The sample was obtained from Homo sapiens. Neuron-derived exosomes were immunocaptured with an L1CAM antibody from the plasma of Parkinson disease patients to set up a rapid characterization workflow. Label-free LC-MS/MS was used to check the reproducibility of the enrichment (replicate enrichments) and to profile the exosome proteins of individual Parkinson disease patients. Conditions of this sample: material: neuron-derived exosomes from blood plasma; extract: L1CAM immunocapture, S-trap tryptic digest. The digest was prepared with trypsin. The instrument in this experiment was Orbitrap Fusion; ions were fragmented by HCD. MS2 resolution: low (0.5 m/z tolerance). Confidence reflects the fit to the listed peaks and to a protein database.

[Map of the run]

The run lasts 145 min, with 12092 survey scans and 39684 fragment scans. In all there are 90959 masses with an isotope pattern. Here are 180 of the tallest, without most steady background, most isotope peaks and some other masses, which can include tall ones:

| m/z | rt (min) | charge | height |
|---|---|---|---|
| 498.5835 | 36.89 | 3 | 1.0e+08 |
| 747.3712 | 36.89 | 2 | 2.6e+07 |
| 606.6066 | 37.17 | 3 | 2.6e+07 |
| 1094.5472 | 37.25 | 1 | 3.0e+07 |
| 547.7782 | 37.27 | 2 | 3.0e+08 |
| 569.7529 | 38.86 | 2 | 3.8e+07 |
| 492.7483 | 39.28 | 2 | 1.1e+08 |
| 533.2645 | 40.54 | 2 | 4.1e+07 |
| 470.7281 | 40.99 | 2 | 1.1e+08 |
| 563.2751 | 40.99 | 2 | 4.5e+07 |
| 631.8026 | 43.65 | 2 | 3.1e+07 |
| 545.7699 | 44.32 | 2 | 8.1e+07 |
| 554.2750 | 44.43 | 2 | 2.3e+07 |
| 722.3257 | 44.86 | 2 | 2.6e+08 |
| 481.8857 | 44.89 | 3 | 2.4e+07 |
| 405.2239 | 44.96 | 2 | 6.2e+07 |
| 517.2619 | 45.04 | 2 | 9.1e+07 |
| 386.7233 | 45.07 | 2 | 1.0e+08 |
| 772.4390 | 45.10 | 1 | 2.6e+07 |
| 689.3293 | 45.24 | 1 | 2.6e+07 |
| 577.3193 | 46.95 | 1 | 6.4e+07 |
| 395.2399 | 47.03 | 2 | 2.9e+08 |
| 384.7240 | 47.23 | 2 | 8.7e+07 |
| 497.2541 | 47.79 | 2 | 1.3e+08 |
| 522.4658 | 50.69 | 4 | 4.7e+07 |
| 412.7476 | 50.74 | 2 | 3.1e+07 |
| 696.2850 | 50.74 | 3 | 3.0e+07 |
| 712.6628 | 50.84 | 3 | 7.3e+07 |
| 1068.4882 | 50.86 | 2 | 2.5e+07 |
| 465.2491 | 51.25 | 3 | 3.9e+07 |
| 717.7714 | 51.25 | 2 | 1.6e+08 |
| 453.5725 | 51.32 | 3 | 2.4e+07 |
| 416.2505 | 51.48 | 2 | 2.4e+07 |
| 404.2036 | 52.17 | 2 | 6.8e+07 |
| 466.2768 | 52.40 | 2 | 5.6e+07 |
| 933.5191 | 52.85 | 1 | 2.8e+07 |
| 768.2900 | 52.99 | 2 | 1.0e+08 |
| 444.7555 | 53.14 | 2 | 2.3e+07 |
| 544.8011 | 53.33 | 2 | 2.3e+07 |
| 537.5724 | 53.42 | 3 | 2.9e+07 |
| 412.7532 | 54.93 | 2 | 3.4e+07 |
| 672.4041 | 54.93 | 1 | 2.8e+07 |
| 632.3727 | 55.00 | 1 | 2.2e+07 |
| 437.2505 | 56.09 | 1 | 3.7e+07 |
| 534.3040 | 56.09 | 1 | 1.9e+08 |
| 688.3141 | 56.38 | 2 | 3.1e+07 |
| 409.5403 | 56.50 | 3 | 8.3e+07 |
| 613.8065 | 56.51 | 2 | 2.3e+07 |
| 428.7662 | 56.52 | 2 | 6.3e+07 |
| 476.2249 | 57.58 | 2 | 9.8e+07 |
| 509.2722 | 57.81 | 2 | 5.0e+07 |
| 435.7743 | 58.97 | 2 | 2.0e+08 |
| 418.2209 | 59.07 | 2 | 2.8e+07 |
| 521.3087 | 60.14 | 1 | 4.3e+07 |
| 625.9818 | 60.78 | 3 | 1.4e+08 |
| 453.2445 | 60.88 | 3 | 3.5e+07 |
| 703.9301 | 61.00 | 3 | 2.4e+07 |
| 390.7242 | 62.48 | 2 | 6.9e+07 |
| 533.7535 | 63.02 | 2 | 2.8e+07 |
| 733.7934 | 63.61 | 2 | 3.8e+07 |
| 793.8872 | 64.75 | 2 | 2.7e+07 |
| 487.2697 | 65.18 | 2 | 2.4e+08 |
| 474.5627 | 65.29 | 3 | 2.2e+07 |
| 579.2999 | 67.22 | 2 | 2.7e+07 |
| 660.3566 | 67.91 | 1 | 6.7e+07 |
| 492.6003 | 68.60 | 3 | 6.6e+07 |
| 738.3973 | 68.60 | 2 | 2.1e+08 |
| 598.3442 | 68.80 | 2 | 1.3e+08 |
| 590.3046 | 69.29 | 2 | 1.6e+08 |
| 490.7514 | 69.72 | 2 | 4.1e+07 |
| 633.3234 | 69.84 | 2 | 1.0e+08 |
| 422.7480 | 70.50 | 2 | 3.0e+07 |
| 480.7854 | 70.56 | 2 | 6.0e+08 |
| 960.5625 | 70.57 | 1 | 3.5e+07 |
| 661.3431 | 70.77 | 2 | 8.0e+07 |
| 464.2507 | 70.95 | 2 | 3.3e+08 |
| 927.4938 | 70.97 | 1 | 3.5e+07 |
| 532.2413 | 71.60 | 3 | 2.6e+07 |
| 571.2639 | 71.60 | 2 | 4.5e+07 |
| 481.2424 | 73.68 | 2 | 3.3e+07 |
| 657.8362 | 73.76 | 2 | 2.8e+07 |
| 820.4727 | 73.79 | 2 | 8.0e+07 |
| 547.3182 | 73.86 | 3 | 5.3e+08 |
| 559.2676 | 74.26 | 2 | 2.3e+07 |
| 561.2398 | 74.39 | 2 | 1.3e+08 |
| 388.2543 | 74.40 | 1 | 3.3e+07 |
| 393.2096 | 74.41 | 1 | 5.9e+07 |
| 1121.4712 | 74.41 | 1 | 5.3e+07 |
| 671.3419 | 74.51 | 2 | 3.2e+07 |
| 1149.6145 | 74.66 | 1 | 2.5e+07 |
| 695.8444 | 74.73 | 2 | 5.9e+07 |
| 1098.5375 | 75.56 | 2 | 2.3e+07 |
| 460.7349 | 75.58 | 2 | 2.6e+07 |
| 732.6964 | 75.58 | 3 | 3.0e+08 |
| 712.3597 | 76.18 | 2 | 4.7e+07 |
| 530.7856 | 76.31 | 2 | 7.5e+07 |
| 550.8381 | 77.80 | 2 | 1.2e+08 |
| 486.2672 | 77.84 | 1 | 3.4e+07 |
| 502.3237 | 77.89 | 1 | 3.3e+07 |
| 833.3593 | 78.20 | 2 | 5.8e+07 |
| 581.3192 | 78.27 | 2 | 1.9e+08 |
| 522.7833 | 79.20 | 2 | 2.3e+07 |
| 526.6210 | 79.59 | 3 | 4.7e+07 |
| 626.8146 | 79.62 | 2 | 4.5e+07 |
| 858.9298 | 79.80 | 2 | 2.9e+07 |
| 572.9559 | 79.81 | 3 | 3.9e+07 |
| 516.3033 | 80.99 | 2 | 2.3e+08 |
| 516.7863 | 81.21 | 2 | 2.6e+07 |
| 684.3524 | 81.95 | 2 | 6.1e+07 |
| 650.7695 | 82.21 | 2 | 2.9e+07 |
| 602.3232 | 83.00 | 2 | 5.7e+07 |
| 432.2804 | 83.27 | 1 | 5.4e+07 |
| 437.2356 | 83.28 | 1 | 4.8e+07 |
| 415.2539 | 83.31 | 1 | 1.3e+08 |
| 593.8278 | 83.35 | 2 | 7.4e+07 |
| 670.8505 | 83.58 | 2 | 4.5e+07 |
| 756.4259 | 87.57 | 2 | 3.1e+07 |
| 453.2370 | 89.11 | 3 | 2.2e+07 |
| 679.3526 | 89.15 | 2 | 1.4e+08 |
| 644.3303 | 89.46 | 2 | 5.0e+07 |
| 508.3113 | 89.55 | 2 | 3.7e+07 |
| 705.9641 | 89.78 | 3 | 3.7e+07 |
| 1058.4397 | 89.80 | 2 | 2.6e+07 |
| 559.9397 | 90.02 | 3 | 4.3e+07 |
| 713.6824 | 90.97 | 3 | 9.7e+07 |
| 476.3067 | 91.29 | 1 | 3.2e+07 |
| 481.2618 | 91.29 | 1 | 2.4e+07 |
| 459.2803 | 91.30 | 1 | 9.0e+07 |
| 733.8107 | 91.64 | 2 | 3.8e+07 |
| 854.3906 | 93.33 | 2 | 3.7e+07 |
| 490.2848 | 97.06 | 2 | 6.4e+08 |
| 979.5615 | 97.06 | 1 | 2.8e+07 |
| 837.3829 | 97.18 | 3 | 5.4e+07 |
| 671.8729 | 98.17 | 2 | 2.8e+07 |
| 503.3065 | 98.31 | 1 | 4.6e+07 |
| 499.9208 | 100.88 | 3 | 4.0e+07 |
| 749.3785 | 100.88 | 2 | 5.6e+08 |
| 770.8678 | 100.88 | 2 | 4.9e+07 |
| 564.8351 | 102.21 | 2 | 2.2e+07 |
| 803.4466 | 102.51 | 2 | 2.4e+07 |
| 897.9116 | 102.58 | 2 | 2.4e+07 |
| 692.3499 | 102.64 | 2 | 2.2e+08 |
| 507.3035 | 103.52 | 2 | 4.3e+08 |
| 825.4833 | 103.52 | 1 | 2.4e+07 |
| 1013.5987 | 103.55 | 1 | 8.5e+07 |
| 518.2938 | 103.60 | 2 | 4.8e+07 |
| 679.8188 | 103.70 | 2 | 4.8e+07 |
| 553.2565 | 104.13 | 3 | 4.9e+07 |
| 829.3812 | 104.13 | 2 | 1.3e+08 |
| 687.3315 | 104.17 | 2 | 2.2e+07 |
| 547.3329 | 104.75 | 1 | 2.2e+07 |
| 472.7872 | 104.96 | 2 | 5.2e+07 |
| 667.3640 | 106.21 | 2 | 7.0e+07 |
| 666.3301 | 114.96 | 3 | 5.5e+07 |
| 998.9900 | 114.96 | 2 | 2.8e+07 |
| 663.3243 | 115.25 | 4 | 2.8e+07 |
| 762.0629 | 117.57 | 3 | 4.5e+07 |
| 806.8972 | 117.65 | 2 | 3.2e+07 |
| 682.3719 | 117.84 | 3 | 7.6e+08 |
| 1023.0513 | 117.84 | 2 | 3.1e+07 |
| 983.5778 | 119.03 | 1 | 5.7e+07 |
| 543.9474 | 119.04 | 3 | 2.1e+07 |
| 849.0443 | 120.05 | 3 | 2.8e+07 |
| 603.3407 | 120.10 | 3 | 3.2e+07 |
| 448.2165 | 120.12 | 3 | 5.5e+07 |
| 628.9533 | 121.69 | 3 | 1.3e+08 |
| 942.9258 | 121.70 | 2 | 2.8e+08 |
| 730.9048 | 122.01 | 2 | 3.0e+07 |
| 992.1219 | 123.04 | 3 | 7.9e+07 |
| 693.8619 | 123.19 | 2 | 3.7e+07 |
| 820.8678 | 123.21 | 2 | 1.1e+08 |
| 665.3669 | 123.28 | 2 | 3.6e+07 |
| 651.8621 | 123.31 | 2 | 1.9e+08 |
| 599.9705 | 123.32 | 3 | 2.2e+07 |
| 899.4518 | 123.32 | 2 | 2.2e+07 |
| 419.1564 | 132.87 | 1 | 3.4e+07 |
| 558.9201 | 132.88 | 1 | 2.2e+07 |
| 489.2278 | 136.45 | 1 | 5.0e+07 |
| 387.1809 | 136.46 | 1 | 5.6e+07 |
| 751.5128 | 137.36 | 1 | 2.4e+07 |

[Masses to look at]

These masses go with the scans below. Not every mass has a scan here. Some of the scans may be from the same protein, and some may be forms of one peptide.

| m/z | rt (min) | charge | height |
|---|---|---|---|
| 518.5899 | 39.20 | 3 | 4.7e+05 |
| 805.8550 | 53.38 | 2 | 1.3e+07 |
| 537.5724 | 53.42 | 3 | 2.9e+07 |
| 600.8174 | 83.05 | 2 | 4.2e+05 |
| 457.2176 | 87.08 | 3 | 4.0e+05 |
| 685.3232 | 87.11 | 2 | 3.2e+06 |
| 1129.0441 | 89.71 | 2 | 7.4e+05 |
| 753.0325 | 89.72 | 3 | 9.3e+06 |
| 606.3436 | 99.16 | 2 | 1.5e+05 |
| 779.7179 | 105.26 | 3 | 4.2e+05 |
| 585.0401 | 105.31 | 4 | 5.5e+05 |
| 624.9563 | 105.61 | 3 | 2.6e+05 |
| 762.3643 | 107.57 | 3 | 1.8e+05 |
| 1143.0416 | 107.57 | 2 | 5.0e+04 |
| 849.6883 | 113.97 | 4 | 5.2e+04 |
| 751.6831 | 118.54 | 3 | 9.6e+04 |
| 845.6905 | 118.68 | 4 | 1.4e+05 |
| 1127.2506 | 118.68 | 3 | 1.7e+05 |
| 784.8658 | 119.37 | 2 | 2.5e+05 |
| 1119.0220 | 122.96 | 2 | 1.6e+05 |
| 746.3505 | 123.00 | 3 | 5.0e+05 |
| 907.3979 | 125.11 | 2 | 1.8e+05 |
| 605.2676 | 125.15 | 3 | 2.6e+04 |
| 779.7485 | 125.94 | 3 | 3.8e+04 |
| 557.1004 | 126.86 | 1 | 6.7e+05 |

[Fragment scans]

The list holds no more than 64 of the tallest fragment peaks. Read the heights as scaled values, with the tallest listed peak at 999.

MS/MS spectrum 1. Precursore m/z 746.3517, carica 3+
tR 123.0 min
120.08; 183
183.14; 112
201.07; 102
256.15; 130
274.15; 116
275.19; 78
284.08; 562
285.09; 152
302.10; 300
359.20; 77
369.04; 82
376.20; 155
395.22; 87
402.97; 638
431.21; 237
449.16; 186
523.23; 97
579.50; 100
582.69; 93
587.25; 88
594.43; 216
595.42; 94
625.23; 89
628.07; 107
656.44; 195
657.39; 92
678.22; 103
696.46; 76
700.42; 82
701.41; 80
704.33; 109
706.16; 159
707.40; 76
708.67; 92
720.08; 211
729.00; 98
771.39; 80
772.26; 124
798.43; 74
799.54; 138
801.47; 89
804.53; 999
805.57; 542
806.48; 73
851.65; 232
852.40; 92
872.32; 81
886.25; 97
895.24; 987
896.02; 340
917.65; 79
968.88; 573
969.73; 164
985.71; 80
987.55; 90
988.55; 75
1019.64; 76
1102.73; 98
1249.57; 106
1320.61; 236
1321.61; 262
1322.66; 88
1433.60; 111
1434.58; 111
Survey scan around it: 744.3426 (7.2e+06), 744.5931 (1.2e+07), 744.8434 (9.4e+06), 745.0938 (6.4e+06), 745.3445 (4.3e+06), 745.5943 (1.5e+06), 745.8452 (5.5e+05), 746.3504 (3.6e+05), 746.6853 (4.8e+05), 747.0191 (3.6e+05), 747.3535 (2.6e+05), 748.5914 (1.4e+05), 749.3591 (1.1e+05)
Peak assignments: 120.08: imm F | 183.14: b2-H2O+ | 201.07: b2+ | 274.15: a3+ | 284.08: b3-H2O+ | 302.10: b3+ | 359.20: y3-NH3+ | 376.20: y3+ | 402.97: y7++ | 431.21: b4-H2O+ | 449.16: b4+ | 523.23: y4+ | 594.43: y5+ | 595.42: y5+ M+1 | 625.23: b11++ | 628.07: y11++ | 656.44: y12++ | 678.22: b6-H2O+ | 696.46: b6+ | 706.16: y13++ | 771.39: y14++ | 804.53: y7+ | 805.57: y7+ M+1 | 851.65: y15++ | 895.24: y16++ | 917.65: y8+ | 968.88: y17++ | 1249.57: b11+ | 1320.61: b12+ | 1433.60: b13+ | 1434.58: b13+ M+1
ID: (+27.99)-GDTFSC(+57.02)MVGHEALPLAFTQK
Probability: 85%
Also possible: none found
Source protein: Immunoglobulin heavy constant alpha 1 (IGHA1, P01876)

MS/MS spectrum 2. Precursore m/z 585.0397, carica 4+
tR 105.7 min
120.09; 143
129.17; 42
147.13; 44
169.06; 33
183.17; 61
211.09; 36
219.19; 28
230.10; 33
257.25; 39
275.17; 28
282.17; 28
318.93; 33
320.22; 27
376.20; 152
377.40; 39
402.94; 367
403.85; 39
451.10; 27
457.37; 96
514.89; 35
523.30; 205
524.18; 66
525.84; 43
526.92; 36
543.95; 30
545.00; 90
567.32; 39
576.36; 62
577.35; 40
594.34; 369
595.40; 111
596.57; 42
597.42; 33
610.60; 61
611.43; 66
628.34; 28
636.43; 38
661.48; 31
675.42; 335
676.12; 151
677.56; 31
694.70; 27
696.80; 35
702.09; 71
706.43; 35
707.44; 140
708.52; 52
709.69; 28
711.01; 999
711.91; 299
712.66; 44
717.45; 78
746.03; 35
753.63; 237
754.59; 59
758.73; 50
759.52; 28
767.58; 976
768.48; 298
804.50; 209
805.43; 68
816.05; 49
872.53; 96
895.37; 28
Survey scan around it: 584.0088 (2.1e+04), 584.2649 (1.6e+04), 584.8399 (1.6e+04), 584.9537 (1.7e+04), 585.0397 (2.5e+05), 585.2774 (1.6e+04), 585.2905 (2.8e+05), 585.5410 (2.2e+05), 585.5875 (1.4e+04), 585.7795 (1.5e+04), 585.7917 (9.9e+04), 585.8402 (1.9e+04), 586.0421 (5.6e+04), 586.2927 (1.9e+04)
Compared with scan 1, the neutral mass is about 100.10 Da heavier. Shared peaks include that scan's y3+, y4+, y5+, y7+ and y7++. Shifted by that mass, divided by the ion's charge: that scan's b11++ to 675.42 (b12++ here).
Peak assignments: 120.09: imm F | 147.13: y1+ | 376.20: y3+ | 377.40: y3+ M+1 | 402.94: y7++ | 523.30: y4+ | 524.18: y4+ M+1 | 576.36: y5-H2O+ | 594.34: y5+ | 595.40: y5+ M+1 | 636.43: b6+ | 675.42: b12++ | 707.44: y6+ | 708.52: y6+ M+1 | 711.01: b13++ | 767.58: b14++ | 804.50: y7+ | 805.43: y7+ M+1 | 816.05: b15++ | 872.53: b16++
ID: KGDTFSC(+57.02)MVGHEALPLAFTQK
Probability: 99%
Also possible: none found
Source protein: Immunoglobulin heavy constant alpha 1 (IGHA1, P01876)

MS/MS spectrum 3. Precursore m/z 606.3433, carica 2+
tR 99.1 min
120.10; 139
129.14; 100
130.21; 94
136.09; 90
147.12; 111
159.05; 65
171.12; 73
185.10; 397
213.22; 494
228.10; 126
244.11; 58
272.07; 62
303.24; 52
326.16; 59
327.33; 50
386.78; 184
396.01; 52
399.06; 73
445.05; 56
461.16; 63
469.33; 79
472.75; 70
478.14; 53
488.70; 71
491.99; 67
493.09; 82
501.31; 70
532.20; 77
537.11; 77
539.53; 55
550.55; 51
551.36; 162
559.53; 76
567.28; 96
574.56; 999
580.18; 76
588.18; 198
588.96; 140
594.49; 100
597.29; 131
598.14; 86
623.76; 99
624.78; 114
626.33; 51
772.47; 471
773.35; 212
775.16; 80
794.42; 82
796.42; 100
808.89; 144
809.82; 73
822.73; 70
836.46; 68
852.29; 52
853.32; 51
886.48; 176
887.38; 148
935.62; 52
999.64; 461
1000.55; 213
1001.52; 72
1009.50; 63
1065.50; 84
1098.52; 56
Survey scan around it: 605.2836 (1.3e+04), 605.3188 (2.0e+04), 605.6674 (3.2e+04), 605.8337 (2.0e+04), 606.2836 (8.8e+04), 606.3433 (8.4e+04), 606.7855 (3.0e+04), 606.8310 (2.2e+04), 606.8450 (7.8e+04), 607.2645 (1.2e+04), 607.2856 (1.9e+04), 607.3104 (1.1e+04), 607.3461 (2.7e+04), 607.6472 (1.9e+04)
Peak assignments: 129.14: y1-H2O+ | 147.12: y1+ | 159.05: imm W | 185.10: a2+ | 213.22: b2+ | 326.16: b3+ | 386.78: y6++ | 597.29: p-H2O++ | 772.47: y6+ | 773.35: y6+ M+1 | 886.48: y7+ | 999.64: y8+ | 1000.55: y8+ M+1 | 1065.50: b9+
ID: IVLNPWDQVK
Probability: 99%
Also possible: none found
Source protein: Alpha-S2-casein (CSN1S2, P02663, Bos taurus), a common contaminant

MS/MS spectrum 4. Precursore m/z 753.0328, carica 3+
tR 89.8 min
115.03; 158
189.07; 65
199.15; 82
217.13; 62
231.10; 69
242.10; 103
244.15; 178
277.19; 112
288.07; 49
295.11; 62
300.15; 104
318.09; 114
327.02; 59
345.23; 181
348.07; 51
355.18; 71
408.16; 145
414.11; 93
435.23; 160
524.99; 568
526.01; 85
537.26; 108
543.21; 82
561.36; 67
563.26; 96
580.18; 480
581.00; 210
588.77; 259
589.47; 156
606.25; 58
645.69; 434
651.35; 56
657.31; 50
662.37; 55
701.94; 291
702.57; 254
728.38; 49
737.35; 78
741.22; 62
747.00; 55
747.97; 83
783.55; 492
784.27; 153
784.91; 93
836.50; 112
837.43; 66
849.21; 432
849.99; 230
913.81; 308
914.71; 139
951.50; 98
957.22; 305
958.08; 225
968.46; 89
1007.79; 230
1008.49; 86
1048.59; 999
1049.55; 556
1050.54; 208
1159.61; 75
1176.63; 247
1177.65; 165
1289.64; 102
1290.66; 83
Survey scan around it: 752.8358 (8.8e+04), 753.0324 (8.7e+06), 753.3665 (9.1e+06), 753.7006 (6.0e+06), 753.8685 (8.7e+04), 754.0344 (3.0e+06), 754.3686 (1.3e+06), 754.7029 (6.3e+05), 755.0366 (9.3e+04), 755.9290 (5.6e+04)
Peak assignments: 115.03: b2+ | 244.15: b3+ | 345.23: b4+ | 414.11: b5-H2O+ | 435.23: y3+ | 524.99: y9++ | 543.21: b6-H2O+ | 561.36: b6+ | 563.26: y4+ | 588.77: y10++ | 645.69: y11++ | 662.37: y5+ | 701.94: y12++ | 783.55: y13++ | 836.50: y7+ | 849.21: y14++ | 913.81: y15++ | 951.50: y8+ | 957.22: y16++ | 968.46: b9+ | 1007.79: y17++ | 1048.59: y9+ | 1049.55: y9+ M+1 | 1159.61: y10-NH3+ | 1176.63: y10+ | 1177.65: y10+ M+1 | 1289.64: y11+ or b12-NH3+
ID: GGETSEMYLIQPDSSVKPYR
Probability: 99%
Also possible: none found
Source protein: Fibrinogen beta chain (FGB, P02675)

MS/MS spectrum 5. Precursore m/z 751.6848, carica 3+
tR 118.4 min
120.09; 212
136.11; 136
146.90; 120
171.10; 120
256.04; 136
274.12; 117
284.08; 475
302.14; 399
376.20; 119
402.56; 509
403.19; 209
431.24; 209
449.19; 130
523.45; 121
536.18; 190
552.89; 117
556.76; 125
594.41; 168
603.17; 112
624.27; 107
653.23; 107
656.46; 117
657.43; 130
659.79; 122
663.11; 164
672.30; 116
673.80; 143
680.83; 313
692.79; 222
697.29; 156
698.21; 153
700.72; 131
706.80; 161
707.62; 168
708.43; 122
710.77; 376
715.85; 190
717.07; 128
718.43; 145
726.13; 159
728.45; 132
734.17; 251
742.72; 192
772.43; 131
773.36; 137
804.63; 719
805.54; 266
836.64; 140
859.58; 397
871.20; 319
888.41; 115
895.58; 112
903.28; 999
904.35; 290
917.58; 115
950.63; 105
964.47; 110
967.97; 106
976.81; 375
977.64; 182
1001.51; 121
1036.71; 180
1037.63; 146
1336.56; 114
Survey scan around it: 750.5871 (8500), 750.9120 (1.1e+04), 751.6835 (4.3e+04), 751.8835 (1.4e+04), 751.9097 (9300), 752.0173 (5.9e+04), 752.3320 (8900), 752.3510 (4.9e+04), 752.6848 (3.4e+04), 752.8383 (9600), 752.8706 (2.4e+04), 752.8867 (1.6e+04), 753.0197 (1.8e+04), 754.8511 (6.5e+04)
Relative to scan 1, the neutral mass is about 16.00 Da heavier. Recurring here: scan 1's b3+, b4+, y3+, y4+, y5+, y7+, y8+ and y12++. Moved by the same mass, divided by the ion's charge: that scan's b12+ to 1336.56, y15++ to 859.58, y16++ to 903.28, y17++ to 976.81.
Peak assignments: 120.09: imm F | 274.12: a3+ | 284.08: b3-H2O+ | 302.14: b3+ | 376.20: y3+ | 431.24: b4-H2O+ | 449.19: b4+ | 523.45: y4+ | 536.18: b5+ | 594.41: y5+ | 624.27: b11-H2O++ | 656.46: y12++ | 659.79: b12-H2O++ | 707.62: y6+ | 804.63: y7+ | 805.54: y7+ M+1 | 859.58: y15++ | 903.28: y16++ | 917.58: y8+ | 976.81: y17++ | 1336.56: b12+
ID: (+27.99)-GDTFSC(+57.02)M(+15.99)VGHEALPLAFTQK
Probability: 85%
Also possible: none found
Source protein: Immunoglobulin heavy constant alpha 1 (IGHA1, P01876)

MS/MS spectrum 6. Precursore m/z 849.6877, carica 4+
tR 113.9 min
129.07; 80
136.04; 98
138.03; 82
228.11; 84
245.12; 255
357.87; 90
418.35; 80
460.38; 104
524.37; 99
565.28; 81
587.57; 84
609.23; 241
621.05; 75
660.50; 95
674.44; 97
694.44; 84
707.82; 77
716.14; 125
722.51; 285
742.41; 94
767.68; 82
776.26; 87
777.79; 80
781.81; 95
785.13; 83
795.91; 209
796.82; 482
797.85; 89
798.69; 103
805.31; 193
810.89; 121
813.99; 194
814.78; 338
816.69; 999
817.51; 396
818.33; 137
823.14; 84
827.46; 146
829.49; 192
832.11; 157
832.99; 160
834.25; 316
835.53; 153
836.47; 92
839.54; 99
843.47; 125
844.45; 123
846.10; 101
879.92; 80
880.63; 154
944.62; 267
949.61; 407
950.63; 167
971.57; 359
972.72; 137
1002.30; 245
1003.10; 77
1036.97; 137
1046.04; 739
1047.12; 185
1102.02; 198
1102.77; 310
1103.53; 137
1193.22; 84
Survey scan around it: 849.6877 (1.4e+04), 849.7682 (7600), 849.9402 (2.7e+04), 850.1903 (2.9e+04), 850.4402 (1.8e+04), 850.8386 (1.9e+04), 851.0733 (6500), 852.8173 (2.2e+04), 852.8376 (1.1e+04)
Peak assignments: 418.35: b8++ | 609.23: b6+ | 660.50: y6+ | 694.44: a7+ | 716.14: y13++ | 722.51: b7+ | 816.69: y22+++ | 829.49: y15++ | 835.53: b8+ | 836.47: b8+ M+1 | 879.92: y16++ | 944.62: y17++ | 949.61: b9+ | 950.63: b9+ M+1 | 971.57: y9+ | 972.72: y9+ M+1 | 1002.30: y18++ | 1102.02: y20++
ID: VPNQGIIINPM(+15.99)LSDETNIC(+57.02)NGKPVDGLTTLR
Probability: 80%
Also possible: VPNQGIIINP(+15.99)MLSDETNIC(+57.02)NGKPVDGLTTLR, 10%
The peaks do not settle the modification site.
Source protein: Proteoglycan 4 (PRG4, Q92954)

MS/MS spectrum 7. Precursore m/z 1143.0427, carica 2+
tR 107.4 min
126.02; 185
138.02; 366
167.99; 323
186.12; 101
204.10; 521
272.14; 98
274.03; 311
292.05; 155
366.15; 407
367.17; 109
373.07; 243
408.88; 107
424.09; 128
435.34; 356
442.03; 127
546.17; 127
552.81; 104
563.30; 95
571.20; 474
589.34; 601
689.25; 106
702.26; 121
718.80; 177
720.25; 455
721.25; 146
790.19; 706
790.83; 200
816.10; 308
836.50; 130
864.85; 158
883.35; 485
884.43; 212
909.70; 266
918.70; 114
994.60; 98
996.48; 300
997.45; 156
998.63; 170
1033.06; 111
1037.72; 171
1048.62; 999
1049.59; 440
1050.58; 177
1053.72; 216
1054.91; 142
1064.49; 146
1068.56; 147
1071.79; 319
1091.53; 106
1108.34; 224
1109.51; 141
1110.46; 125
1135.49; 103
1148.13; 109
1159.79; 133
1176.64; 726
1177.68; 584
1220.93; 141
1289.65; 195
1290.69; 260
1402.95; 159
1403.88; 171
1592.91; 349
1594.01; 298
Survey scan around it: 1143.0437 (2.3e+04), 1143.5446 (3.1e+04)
Compared with scan 4, this peptide measures about 27.99 Da heavier. Recurring here: scan 4's y3+, y4+, y7+, y9+ and y10+. Shifted by that mass: scan 4's b3+ to 272.14, b4+ to 373.07, b6+ to 589.34, b9+ to 996.48.
Peak assignments: 126.02: b2-NH3+ | 272.14: b3+ | 373.07: b4+ | 435.34: y3+ | 563.30: y4+ | 571.20: b6-H2O+ | 589.34: b6+ | 702.26: b7-H2O+ | 720.25: b7+ | 721.25: b7+ M+1 | 836.50: y7+ | 883.35: b8+ | 884.43: b8+ M+1 | 996.48: b9+ | 997.45: b9+ M+1 | 998.63: y17-H2O++ | 1048.62: y9+ | 1049.59: y9+ M+1 | 1091.53: b10-H2O+ | 1176.64: y10+ | 1177.68: y10+ M+1 | 1289.65: y11+ | 1402.95: y12+ | 1403.88: y12+ M+1
ID: (+27.99)-GGETSEMYLIQPDSSVKPYR
Probability: 80%
Also possible: none found
Source protein: Fibrinogen beta chain (FGB, P02675), if the peptide is right

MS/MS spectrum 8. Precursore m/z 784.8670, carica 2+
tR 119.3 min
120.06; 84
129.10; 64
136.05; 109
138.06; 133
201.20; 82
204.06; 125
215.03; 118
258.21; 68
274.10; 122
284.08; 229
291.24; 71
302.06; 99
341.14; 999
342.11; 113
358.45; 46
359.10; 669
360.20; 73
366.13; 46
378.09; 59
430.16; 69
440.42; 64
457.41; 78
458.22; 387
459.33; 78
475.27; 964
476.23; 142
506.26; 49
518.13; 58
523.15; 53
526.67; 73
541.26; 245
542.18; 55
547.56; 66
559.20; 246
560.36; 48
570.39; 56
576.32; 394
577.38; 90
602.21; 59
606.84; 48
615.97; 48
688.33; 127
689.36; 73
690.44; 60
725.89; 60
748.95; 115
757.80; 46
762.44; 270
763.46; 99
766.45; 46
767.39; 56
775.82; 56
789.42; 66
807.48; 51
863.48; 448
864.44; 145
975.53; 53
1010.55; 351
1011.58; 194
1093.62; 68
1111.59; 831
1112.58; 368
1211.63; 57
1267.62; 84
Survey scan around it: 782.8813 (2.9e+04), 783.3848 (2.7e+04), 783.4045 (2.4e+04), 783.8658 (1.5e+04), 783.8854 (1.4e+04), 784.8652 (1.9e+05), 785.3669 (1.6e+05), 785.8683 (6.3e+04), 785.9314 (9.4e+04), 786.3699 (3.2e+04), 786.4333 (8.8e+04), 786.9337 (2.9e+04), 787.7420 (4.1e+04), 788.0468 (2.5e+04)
Peak assignments: 120.06: imm F | 129.10: y1-H2O+ | 204.06: y2+ | 215.03: b2+ | 274.10: a3+ | 284.08: b3-H2O+ | 291.24: y3+ | 302.06: b3+ | 341.14: b4-H2O+ | 359.10: b4+ | 378.09: y4+ | 430.16: a5+ | 458.22: b5+ | 459.33: b5+ M+1 | 475.27: y5+ | 476.23: y5+ M+1 | 541.26: b6-H2O+ | 559.20: b6+ | 560.36: b6+ M+1 | 576.32: y6+ | 577.38: y6+ M+1 | 688.33: b7-H2O+ | 689.36: b7-H2O+ M+1 | 762.44: y7+ | 763.46: y7+ M+1 | 775.82: p-H2O++ | 789.42: b8-H2O+ | 807.48: b8+ | 863.48: y8+ | 864.44: y8+ M+1 | 975.53: b9-H2O+ | 1010.55: y9+ | 1011.58: y9+ M+1 | 1093.62: y10-H2O+ | 1111.59: y10+ | 1112.58: y10+ M+1 | 1267.62: y12+
ID: (+27.99)-DASGVTFTWTPSSGK
Probability: 90%
Also possible: none found
Source protein: Immunoglobulin heavy constant alpha 1 (IGHA1, P01876)

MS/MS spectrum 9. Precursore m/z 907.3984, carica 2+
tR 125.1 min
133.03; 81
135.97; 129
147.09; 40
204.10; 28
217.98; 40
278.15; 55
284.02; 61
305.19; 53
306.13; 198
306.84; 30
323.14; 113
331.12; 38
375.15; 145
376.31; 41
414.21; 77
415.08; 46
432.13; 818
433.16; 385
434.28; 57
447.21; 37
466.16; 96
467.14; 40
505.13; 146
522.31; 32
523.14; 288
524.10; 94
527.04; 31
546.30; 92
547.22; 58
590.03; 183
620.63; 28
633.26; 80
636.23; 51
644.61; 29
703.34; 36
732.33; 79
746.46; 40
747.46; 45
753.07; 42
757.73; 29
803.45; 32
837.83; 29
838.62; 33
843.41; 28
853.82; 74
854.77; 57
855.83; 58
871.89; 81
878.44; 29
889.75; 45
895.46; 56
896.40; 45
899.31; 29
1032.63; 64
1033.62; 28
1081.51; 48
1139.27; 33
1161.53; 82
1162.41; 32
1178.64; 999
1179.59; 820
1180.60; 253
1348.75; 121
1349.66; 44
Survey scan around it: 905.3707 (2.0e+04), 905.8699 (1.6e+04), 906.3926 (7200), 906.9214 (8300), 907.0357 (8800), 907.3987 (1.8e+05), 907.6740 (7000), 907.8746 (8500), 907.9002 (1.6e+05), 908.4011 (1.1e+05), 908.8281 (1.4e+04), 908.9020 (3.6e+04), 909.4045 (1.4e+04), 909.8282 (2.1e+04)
Peak assignments: 135.97: imm Y | 147.09: y1+ | 278.15: a2+ | 306.13: b2+ | 466.16: b3+ | 467.14: b3+ M+1 | 505.13: b4-H2O+ | 523.14: b4+ | 524.10: b4+ M+1 | 546.30: y5+ | 590.03: y10++ | 636.23: b5+ | 732.33: y6+ | 878.44: y7-NH3+ | 895.46: y7+ | 1081.51: y9+ | 1161.53: y10-NH3+ | 1162.41: y10-NH3+ M+1 | 1178.64: y10+ | 1179.59: y10+ M+1 | 1348.75: y12+ | 1349.66: y12+ M+1
ID: (+27.99)-NYC(+57.02)GLPGEYWLGNDK
Probability: 90%
Also possible: none found
Source protein: Fibrinogen beta chain (FGB, P02675)

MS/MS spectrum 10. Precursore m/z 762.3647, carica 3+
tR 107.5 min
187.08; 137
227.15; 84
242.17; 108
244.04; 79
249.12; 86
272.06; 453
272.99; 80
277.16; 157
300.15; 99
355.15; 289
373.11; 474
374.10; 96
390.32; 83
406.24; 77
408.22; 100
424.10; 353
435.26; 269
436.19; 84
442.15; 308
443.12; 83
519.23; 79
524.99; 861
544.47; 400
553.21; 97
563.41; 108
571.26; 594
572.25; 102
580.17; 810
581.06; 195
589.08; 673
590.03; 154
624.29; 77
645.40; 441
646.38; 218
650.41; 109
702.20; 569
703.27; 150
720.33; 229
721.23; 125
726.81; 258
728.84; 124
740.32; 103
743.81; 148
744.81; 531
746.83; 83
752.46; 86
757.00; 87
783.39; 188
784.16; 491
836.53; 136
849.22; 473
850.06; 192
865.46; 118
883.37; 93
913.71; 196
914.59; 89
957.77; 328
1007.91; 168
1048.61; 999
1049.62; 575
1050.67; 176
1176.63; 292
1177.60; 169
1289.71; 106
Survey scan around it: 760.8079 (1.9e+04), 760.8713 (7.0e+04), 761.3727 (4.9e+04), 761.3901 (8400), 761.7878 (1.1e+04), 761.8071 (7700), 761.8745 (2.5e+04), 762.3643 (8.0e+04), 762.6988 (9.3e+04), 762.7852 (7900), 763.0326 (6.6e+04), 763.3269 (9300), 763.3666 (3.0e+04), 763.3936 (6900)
Against scan 4, the neutral mass is about 28.00 Da heavier. Recurring here: scan 4's y10+, y10++, y11++, y12++, y13++, y14++, y15++ and y17++. Shifted by that mass: that scan's b3+ to 272.06, b4+ to 373.11.
Peak assignments: 244.04: a3+ | 272.06: b3+ | 355.15: b4-H2O+ | 373.11: b4+ | 374.10: b4+ M+1 | 435.26: y3+ | 436.19: y3+ M+1 | 442.15: b5-H2O+ or b8++ | 524.99: y9++ | 563.41: y4+ | 571.26: b6-H2O+ | 572.25: b6-H2O+ M+1 | 589.08: y10++ | 645.40: y11++ | 702.20: y12++ | 720.33: b7+ | 721.23: b7+ M+1 | 783.39: y13++ | 836.53: y7+ | 849.22: y14++ | 883.37: b8+ | 913.71: y15++ | 1007.91: y17++ | 1048.61: y9+ | 1049.62: y9+ M+1 | 1176.63: y10+ | 1177.60: y10+ M+1 | 1289.71: y11+
ID: (+27.99)-GGETSEMYLIQPDSSVKPYR
Probability: 85%
Also possible: none found
Source protein: Fibrinogen beta chain (FGB, P02675)

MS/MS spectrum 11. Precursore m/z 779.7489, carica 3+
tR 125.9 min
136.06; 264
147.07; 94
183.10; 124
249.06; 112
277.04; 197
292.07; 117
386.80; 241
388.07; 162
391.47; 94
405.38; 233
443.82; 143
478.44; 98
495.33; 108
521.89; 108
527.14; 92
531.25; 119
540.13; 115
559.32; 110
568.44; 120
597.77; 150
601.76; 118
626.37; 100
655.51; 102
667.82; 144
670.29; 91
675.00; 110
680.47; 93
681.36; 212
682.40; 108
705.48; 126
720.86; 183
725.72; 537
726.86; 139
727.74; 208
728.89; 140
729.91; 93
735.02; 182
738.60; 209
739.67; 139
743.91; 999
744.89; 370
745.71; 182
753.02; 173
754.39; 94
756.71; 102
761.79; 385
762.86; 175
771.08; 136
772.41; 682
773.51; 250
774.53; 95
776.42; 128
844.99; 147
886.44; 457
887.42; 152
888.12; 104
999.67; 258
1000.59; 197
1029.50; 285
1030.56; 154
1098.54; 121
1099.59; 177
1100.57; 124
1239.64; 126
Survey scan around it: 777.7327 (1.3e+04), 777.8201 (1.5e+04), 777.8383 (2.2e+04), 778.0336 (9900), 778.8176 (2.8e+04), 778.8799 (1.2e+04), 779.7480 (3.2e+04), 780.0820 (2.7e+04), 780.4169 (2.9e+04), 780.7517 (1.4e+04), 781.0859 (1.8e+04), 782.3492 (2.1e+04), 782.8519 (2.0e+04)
Relative to scan 3, the neutral mass is about 1125.55 Da heavier. Recurring here: that scan's y1+, y6+, y6++, y7+ and y8+.
Peak assignments: 136.06: imm Y | 147.07: y1+ | 386.80: y6++ | 443.82: y7++ | 681.36: b5+ | 682.40: b5+ M+1 | 754.39: y6-H2O+ | 772.41: y6+ | 773.51: y6+ M+1 | 886.44: y7+ | 887.42: y7+ M+1 | 999.67: y8+ | 1000.59: y8+ M+1 | 1029.50: b8+ | 1030.56: b8+ M+1 | 1098.54: y9+ | 1239.64: b10+
ID: YLQYLYQGPIVLNPWDQVK
Probability: 99%
Also possible: none found
Source protein: Alpha-S2-casein (CSN1S2, P02663, Bos taurus), a common contaminant

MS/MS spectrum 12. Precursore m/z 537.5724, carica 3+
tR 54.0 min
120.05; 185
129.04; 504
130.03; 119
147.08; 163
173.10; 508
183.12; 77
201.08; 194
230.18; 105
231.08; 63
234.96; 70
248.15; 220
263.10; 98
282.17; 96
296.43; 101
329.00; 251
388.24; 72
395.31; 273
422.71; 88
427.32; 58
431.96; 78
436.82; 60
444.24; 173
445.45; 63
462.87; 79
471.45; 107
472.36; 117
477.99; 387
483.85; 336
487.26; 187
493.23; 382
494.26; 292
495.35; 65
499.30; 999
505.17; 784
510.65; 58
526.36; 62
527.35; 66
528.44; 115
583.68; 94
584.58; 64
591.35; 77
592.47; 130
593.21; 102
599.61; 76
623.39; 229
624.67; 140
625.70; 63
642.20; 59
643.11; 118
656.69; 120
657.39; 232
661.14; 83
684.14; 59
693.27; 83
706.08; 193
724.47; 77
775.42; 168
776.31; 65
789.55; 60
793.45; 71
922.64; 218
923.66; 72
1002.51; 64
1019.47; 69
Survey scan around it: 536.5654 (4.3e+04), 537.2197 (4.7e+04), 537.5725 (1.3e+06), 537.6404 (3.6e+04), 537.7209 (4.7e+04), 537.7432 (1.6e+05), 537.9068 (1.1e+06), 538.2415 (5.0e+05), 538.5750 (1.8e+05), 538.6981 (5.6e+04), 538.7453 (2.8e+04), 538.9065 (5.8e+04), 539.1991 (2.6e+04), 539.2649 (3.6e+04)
Peak assignments: 120.05: imm F | 129.04: y1-H2O+ | 147.08: y1+ | 230.18: b2+ | 248.15: y2+ | 395.31: y3+ or b7-H3PO4++ | 444.24: b4+ | 494.26: y4+ | 495.35: y4+ M+1 | 505.17: p-H3PO4+++ | 591.35: b5+ | 623.39: y5+ | 684.14: b12-H3PO4++ | 724.47: y6+ | 793.45: y7-H3PO4+ | 1019.47: b9-H3PO4+
ID: KTVDM(+15.99)ES(+79.97)TEVFTK
Probability: 95%
Also possible: none found
Source protein: Alpha-S2-casein (CSN1S2, P02663, Bos taurus), a common contaminant

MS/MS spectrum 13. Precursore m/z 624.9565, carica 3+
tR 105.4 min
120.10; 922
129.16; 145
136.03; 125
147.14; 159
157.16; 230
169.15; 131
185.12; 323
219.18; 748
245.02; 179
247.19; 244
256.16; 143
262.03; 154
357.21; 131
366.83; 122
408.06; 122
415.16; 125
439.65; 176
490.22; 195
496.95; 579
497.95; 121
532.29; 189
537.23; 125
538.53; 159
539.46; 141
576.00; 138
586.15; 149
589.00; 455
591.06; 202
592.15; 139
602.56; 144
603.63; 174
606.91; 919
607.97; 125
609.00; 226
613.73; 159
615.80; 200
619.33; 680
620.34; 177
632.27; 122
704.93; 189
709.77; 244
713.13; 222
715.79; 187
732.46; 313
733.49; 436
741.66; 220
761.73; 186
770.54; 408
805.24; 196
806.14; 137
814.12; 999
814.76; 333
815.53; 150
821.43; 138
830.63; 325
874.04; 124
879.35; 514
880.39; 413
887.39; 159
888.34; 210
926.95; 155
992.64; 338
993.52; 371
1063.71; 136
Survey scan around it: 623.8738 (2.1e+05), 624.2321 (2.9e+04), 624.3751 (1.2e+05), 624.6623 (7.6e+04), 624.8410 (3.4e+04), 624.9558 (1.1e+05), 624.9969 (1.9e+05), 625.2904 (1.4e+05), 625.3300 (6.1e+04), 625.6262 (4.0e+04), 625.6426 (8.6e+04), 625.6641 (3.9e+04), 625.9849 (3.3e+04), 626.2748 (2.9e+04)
Peak assignments: 120.10: imm F | 129.16: y1-H2O+ | 147.14: y1+ | 247.19: a2+ | 490.22: b4+ | 733.49: y6+ | 993.52: y8+ or b8+
ID: NC(+57.02)SKENFLFLTPDC(+57.02)K
Probability: 80%
Also possible: none found
Source protein: Kininogen-1 (KNG1, P01042), if the peptide is right

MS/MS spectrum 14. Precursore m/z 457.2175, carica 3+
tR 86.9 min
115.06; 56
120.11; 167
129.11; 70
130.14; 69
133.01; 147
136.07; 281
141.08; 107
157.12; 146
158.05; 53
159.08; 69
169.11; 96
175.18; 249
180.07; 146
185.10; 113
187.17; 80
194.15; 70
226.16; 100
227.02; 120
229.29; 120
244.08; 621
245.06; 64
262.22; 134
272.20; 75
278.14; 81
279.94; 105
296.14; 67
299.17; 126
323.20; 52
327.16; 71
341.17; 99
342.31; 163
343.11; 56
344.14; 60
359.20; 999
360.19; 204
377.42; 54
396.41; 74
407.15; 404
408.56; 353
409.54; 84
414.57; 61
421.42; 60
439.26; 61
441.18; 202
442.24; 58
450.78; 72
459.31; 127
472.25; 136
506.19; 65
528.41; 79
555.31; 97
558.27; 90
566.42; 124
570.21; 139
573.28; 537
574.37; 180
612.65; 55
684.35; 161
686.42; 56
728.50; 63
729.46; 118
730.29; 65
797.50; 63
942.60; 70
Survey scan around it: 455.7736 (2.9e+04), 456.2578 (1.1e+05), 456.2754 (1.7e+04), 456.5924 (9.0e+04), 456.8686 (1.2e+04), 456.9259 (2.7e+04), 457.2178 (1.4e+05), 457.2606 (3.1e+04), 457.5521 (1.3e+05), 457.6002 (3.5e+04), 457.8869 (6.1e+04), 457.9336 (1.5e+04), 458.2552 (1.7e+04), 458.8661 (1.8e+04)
Peak assignments: 136.07: imm Y | 157.12: y1-H2O+ | 175.18: y1+ | 180.07: y3++ | 226.16: b2-H2O+ | 227.02: b2-NH3+ | 244.08: b2+ | 262.22: y2+ | 278.14: y5-H2O++ | 341.17: y3-H2O+ | 359.20: y3+ | 360.19: y3+ M+1 | 407.15: b3+ | 506.19: b8++ | 570.21: b4+ | 573.28: y5+ | 574.37: y5+ M+1 | 684.35: b5+ | 686.42: y6+
ID: DQYYNIDVPSR
Probability: 99%
Also possible: none found
Source protein: Proteoglycan 4 (PRG4, Q92954)

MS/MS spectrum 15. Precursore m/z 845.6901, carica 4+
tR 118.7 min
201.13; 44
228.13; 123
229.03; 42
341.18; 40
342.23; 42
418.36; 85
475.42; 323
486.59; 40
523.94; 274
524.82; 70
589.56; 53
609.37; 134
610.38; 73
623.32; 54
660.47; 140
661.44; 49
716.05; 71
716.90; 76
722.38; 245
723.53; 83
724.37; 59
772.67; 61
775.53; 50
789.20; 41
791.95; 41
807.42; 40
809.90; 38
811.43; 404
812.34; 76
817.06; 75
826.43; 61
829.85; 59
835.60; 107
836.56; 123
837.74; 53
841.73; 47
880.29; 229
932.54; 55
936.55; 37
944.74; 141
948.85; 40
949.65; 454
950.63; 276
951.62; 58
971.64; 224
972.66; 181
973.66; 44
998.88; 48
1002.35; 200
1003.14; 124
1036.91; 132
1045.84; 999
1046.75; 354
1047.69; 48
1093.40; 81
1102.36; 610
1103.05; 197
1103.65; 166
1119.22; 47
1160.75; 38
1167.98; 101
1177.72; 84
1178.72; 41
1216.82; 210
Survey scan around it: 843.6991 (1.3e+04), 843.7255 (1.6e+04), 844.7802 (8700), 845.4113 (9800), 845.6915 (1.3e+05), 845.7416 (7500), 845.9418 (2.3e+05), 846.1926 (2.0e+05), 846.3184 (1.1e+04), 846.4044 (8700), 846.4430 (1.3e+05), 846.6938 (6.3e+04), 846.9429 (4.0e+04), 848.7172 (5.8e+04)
Peak assignments: 418.36: b8++ | 475.42: b9++ | 523.94: b10++ | 609.37: b6+ | 660.47: y6+ | 661.44: y6+ M+1 | 716.05: y13++ | 722.38: b7+ | 723.53: b7+ M+1 | 775.53: y7+ | 811.43: b15++ or y22+++ | 835.60: b8+ | 880.29: y16++ | 932.54: b9-NH3+ | 944.74: y17++ | 949.65: b9+ | 950.63: b9+ M+1 | 971.64: y9+ | 1002.35: y18++ | 1045.84: y19++ | 1102.36: y20++ | 1103.65: b20-H2O++ | 1160.75: b11-NH3+ | 1167.98: y21++ | 1177.72: b11+ | 1178.72: b11+ M+1
ID: VPNQGIIINPMLSDETNIC(+57.02)NGKPVDGLTTLR
Probability: 98%
Also possible: none found
Source protein: Proteoglycan 4 (PRG4, Q92954)

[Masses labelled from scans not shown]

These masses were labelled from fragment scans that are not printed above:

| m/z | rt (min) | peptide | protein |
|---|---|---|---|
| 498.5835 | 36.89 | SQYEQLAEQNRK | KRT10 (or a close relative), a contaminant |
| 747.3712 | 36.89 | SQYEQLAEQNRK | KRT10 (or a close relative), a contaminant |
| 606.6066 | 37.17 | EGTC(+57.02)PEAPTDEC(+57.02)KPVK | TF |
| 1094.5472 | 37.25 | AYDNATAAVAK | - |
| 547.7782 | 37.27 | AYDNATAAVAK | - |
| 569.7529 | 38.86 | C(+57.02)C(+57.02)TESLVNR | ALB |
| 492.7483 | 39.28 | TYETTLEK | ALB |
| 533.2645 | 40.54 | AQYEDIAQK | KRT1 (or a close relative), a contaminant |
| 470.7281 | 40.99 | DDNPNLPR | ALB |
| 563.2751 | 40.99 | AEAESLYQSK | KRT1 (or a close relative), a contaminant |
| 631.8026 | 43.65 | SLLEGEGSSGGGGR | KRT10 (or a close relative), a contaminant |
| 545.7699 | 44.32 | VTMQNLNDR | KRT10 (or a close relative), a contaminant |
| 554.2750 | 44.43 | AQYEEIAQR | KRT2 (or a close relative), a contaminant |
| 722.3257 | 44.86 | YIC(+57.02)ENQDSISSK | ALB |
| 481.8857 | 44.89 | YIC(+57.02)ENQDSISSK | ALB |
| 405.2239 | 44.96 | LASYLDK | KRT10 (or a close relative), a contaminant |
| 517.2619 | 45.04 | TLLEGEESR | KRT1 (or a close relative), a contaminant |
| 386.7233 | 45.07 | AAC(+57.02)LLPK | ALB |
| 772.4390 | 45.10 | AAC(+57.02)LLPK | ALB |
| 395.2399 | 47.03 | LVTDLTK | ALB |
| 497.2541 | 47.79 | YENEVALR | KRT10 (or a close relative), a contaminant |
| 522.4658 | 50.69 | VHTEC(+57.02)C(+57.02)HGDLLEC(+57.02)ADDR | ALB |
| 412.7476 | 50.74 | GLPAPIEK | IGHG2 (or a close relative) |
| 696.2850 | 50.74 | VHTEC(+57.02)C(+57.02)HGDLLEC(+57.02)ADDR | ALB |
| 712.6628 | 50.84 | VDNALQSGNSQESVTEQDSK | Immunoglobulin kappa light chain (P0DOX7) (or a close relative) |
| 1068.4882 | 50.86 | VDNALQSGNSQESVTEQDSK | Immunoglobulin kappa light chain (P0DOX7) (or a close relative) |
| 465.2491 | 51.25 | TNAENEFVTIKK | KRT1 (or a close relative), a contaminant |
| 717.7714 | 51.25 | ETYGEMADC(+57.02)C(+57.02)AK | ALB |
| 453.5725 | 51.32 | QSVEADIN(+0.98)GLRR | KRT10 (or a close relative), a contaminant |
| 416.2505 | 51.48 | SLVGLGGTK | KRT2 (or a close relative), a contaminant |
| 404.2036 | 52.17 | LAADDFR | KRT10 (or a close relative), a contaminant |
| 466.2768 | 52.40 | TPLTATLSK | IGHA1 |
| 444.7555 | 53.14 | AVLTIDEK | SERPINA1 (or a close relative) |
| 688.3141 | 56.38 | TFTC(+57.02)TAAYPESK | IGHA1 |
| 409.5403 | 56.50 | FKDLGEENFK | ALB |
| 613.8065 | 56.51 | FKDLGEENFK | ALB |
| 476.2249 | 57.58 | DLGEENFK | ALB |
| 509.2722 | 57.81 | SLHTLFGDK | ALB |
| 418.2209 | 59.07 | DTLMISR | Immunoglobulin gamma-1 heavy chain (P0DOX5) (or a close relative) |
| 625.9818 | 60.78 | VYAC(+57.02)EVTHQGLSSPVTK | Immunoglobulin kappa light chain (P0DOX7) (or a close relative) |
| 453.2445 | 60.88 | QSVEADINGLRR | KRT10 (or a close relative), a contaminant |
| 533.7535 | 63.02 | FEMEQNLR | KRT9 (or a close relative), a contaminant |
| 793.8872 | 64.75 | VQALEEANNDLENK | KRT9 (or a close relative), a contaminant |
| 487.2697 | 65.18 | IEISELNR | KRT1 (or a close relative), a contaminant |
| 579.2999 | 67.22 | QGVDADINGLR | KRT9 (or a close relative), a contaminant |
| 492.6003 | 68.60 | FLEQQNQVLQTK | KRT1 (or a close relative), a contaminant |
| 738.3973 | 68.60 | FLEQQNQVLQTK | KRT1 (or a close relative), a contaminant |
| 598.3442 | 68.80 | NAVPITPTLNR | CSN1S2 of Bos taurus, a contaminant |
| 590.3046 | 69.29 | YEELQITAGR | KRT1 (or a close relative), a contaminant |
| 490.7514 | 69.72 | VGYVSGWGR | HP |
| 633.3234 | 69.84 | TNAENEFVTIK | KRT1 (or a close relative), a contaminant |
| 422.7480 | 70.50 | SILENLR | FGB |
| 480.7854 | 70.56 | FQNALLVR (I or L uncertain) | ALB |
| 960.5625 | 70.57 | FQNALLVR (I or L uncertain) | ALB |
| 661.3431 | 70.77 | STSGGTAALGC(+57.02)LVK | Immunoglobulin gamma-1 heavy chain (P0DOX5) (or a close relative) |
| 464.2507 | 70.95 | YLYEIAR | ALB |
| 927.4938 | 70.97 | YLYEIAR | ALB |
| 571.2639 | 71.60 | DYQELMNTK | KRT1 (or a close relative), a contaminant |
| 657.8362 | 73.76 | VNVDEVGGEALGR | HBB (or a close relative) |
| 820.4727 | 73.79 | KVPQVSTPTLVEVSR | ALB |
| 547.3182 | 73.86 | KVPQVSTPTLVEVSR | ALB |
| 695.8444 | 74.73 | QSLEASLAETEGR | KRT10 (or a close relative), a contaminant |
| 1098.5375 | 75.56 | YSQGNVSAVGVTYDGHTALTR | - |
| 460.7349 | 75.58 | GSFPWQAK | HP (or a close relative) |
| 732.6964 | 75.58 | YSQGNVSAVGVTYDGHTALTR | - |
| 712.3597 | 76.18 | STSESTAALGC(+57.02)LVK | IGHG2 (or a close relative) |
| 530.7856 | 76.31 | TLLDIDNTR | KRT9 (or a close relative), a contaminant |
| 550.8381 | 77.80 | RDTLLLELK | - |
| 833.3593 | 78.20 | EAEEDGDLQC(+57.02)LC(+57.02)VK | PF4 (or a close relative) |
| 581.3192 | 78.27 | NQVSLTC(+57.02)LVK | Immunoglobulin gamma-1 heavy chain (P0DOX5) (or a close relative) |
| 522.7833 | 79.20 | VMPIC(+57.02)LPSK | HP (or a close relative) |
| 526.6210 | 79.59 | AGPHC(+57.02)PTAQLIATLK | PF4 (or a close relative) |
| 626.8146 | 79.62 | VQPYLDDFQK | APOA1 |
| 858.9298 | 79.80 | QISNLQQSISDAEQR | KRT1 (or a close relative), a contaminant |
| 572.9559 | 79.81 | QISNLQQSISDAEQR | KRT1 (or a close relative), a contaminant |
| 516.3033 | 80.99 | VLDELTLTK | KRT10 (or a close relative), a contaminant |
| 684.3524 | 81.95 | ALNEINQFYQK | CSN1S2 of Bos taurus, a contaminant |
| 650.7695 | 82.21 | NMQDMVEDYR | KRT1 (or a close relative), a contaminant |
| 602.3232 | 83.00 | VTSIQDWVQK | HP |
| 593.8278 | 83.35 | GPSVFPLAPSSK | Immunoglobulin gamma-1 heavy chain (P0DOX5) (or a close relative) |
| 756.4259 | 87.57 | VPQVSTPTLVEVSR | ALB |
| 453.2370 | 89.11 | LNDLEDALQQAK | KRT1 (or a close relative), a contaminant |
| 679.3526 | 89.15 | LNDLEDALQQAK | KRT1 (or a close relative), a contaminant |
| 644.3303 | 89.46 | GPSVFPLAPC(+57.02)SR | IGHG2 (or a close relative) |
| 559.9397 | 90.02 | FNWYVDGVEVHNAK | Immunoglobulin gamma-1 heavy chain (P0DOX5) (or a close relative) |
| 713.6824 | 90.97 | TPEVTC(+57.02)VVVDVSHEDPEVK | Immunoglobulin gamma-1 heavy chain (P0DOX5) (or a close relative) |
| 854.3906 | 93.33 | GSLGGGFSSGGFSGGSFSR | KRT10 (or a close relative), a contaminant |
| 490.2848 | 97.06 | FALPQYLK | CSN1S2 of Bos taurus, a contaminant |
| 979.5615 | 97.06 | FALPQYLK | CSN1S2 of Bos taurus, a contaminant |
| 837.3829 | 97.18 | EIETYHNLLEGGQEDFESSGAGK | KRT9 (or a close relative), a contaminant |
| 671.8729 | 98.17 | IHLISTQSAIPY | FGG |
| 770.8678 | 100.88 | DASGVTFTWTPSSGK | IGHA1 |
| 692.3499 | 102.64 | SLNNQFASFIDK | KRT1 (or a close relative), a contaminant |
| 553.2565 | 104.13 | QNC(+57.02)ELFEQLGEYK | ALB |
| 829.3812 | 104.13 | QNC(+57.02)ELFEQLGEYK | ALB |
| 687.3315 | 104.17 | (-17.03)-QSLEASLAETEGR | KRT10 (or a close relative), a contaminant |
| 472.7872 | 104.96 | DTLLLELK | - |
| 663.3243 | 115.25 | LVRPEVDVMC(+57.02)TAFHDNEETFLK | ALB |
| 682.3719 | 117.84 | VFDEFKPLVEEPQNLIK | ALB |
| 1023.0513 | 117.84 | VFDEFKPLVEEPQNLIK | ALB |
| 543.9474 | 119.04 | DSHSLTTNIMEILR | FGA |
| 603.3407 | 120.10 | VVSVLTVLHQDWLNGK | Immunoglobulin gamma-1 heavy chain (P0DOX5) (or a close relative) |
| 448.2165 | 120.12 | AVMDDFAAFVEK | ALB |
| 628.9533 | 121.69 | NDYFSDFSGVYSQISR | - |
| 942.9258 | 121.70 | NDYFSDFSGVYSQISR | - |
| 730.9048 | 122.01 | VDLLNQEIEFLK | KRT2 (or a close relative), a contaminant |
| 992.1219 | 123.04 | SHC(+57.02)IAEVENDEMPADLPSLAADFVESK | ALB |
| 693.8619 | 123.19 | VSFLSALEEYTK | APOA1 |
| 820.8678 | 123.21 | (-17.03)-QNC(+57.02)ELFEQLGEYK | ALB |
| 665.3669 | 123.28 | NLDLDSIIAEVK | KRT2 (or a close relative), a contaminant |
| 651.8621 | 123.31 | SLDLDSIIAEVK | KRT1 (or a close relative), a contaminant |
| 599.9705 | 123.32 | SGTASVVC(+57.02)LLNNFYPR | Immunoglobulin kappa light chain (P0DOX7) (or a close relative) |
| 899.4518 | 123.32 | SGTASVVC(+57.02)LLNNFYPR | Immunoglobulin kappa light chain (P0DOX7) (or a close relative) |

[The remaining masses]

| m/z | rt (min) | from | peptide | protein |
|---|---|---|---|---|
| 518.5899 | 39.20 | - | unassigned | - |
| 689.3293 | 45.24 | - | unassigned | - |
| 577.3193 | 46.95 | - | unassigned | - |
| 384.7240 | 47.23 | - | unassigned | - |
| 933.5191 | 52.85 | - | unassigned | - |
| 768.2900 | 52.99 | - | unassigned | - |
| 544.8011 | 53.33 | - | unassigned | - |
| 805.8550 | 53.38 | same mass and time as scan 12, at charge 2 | KTVDM(+15.99)ES(+79.97)TEVFTK | CSN1S2 of Bos taurus, a contaminant |
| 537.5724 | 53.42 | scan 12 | KTVDM(+15.99)ES(+79.97)TEVFTK | CSN1S2 of Bos taurus, a contaminant |
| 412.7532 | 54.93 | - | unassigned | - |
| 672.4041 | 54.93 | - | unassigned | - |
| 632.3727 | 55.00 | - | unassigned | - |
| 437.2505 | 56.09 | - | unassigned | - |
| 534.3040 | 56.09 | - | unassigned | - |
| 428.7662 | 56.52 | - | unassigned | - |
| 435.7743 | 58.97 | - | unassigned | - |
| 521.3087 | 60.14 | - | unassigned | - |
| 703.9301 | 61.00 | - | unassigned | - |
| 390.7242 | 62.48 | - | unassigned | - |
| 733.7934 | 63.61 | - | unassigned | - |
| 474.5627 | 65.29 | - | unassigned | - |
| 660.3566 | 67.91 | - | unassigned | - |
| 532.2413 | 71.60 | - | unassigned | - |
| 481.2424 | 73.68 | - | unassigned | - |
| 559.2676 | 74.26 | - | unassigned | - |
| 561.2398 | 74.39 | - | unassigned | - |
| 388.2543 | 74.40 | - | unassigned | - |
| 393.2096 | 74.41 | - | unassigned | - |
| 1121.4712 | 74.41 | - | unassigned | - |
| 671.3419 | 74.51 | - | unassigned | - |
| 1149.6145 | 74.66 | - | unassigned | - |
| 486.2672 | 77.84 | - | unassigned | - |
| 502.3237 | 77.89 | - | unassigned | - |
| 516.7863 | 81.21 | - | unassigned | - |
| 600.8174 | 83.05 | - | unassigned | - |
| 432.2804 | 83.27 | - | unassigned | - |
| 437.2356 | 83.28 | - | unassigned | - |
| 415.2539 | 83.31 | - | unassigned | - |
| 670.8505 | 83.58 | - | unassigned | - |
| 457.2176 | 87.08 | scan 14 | DQYYNIDVPSR | PRG4 |
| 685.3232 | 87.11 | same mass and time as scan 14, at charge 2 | DQYYNIDVPSR | PRG4 |
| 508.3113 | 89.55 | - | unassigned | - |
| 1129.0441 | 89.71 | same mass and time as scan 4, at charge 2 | GGETSEMYLIQPDSSVKPYR | FGB |
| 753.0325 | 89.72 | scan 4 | GGETSEMYLIQPDSSVKPYR | FGB |
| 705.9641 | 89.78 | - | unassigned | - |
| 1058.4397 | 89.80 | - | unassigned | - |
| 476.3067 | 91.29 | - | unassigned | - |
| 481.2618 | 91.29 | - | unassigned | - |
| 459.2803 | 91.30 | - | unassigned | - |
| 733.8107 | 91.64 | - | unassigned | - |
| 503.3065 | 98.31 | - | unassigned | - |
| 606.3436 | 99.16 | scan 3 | IVLNPWDQVK | CSN1S2 of Bos taurus, a contaminant |
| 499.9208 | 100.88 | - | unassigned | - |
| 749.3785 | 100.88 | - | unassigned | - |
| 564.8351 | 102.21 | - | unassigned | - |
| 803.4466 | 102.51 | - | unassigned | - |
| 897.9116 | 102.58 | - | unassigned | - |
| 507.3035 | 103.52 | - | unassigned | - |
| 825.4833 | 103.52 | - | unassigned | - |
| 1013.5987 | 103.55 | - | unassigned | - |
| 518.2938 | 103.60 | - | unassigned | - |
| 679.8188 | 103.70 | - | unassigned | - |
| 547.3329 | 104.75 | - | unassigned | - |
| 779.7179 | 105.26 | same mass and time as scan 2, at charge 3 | KGDTFSC(+57.02)MVGHEALPLAFTQK | IGHA1 |
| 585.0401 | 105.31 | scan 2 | KGDTFSC(+57.02)MVGHEALPLAFTQK | IGHA1 |
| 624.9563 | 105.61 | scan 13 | NC(+57.02)SKENFLFLTPDC(+57.02)K (uncertain) | KNG1, if the peptide is right |
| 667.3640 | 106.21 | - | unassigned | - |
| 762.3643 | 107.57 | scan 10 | (+27.99)-GGETSEMYLIQPDSSVKPYR | FGB |
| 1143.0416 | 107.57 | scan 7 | (+27.99)-GGETSEMYLIQPDSSVKPYR (uncertain) | FGB, if the peptide is right |
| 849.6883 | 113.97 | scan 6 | VPNQGIIINPM(+15.99)LSDETNIC(+57.02)NGKPVDGLTTLR (site uncertain) | PRG4 |
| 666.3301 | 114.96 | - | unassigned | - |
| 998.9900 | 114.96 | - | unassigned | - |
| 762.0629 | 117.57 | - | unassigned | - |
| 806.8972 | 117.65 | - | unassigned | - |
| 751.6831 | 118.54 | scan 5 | (+27.99)-GDTFSC(+57.02)M(+15.99)VGHEALPLAFTQK | IGHA1 |
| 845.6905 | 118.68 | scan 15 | VPNQGIIINPMLSDETNIC(+57.02)NGKPVDGLTTLR | PRG4 |
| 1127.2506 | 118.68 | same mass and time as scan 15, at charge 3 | VPNQGIIINPMLSDETNIC(+57.02)NGKPVDGLTTLR | PRG4 |
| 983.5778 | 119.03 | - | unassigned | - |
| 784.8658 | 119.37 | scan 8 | (+27.99)-DASGVTFTWTPSSGK | IGHA1 |
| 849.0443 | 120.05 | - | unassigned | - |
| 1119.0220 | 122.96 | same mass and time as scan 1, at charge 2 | (+27.99)-GDTFSC(+57.02)MVGHEALPLAFTQK | IGHA1 |
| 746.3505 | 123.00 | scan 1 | (+27.99)-GDTFSC(+57.02)MVGHEALPLAFTQK | IGHA1 |
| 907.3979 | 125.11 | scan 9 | (+27.99)-NYC(+57.02)GLPGEYWLGNDK | FGB |
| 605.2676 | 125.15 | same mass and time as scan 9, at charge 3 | (+27.99)-NYC(+57.02)GLPGEYWLGNDK | FGB |
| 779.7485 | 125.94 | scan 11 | YLQYLYQGPIVLNPWDQVK | CSN1S2 of Bos taurus, a contaminant |
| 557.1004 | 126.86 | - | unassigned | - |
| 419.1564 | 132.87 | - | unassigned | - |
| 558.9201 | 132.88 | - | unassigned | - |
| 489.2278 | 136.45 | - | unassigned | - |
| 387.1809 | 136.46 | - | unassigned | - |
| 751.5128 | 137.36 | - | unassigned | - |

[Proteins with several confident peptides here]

- Scans 1, 2, 5 and 8: 3 peptides of Immunoglobulin heavy constant alpha 1 (IGHA1, P01876). These scans cover residues 154-168 and 307-327 of its 398 residues.
- Scans 3, 11 and 12: 3 peptides of Alpha-S2-casein (CSN1S2, P02663, Bos taurus), a common contaminant. These scans cover residues 110-128 and 152-164 of its 222 residues.
- Scans 4, 9 and 10: 2 peptides of Fibrinogen beta chain (FGB, P02675). These scans cover residues 248-267 and 314-328 of its 491 residues. Scan 7 may belong here too.
- Scans 6, 14 and 15: 2 peptides of Proteoglycan 4 (PRG4, Q92954). These scans cover residues 1128-1158 and 1373-1383 of its 1404 residues.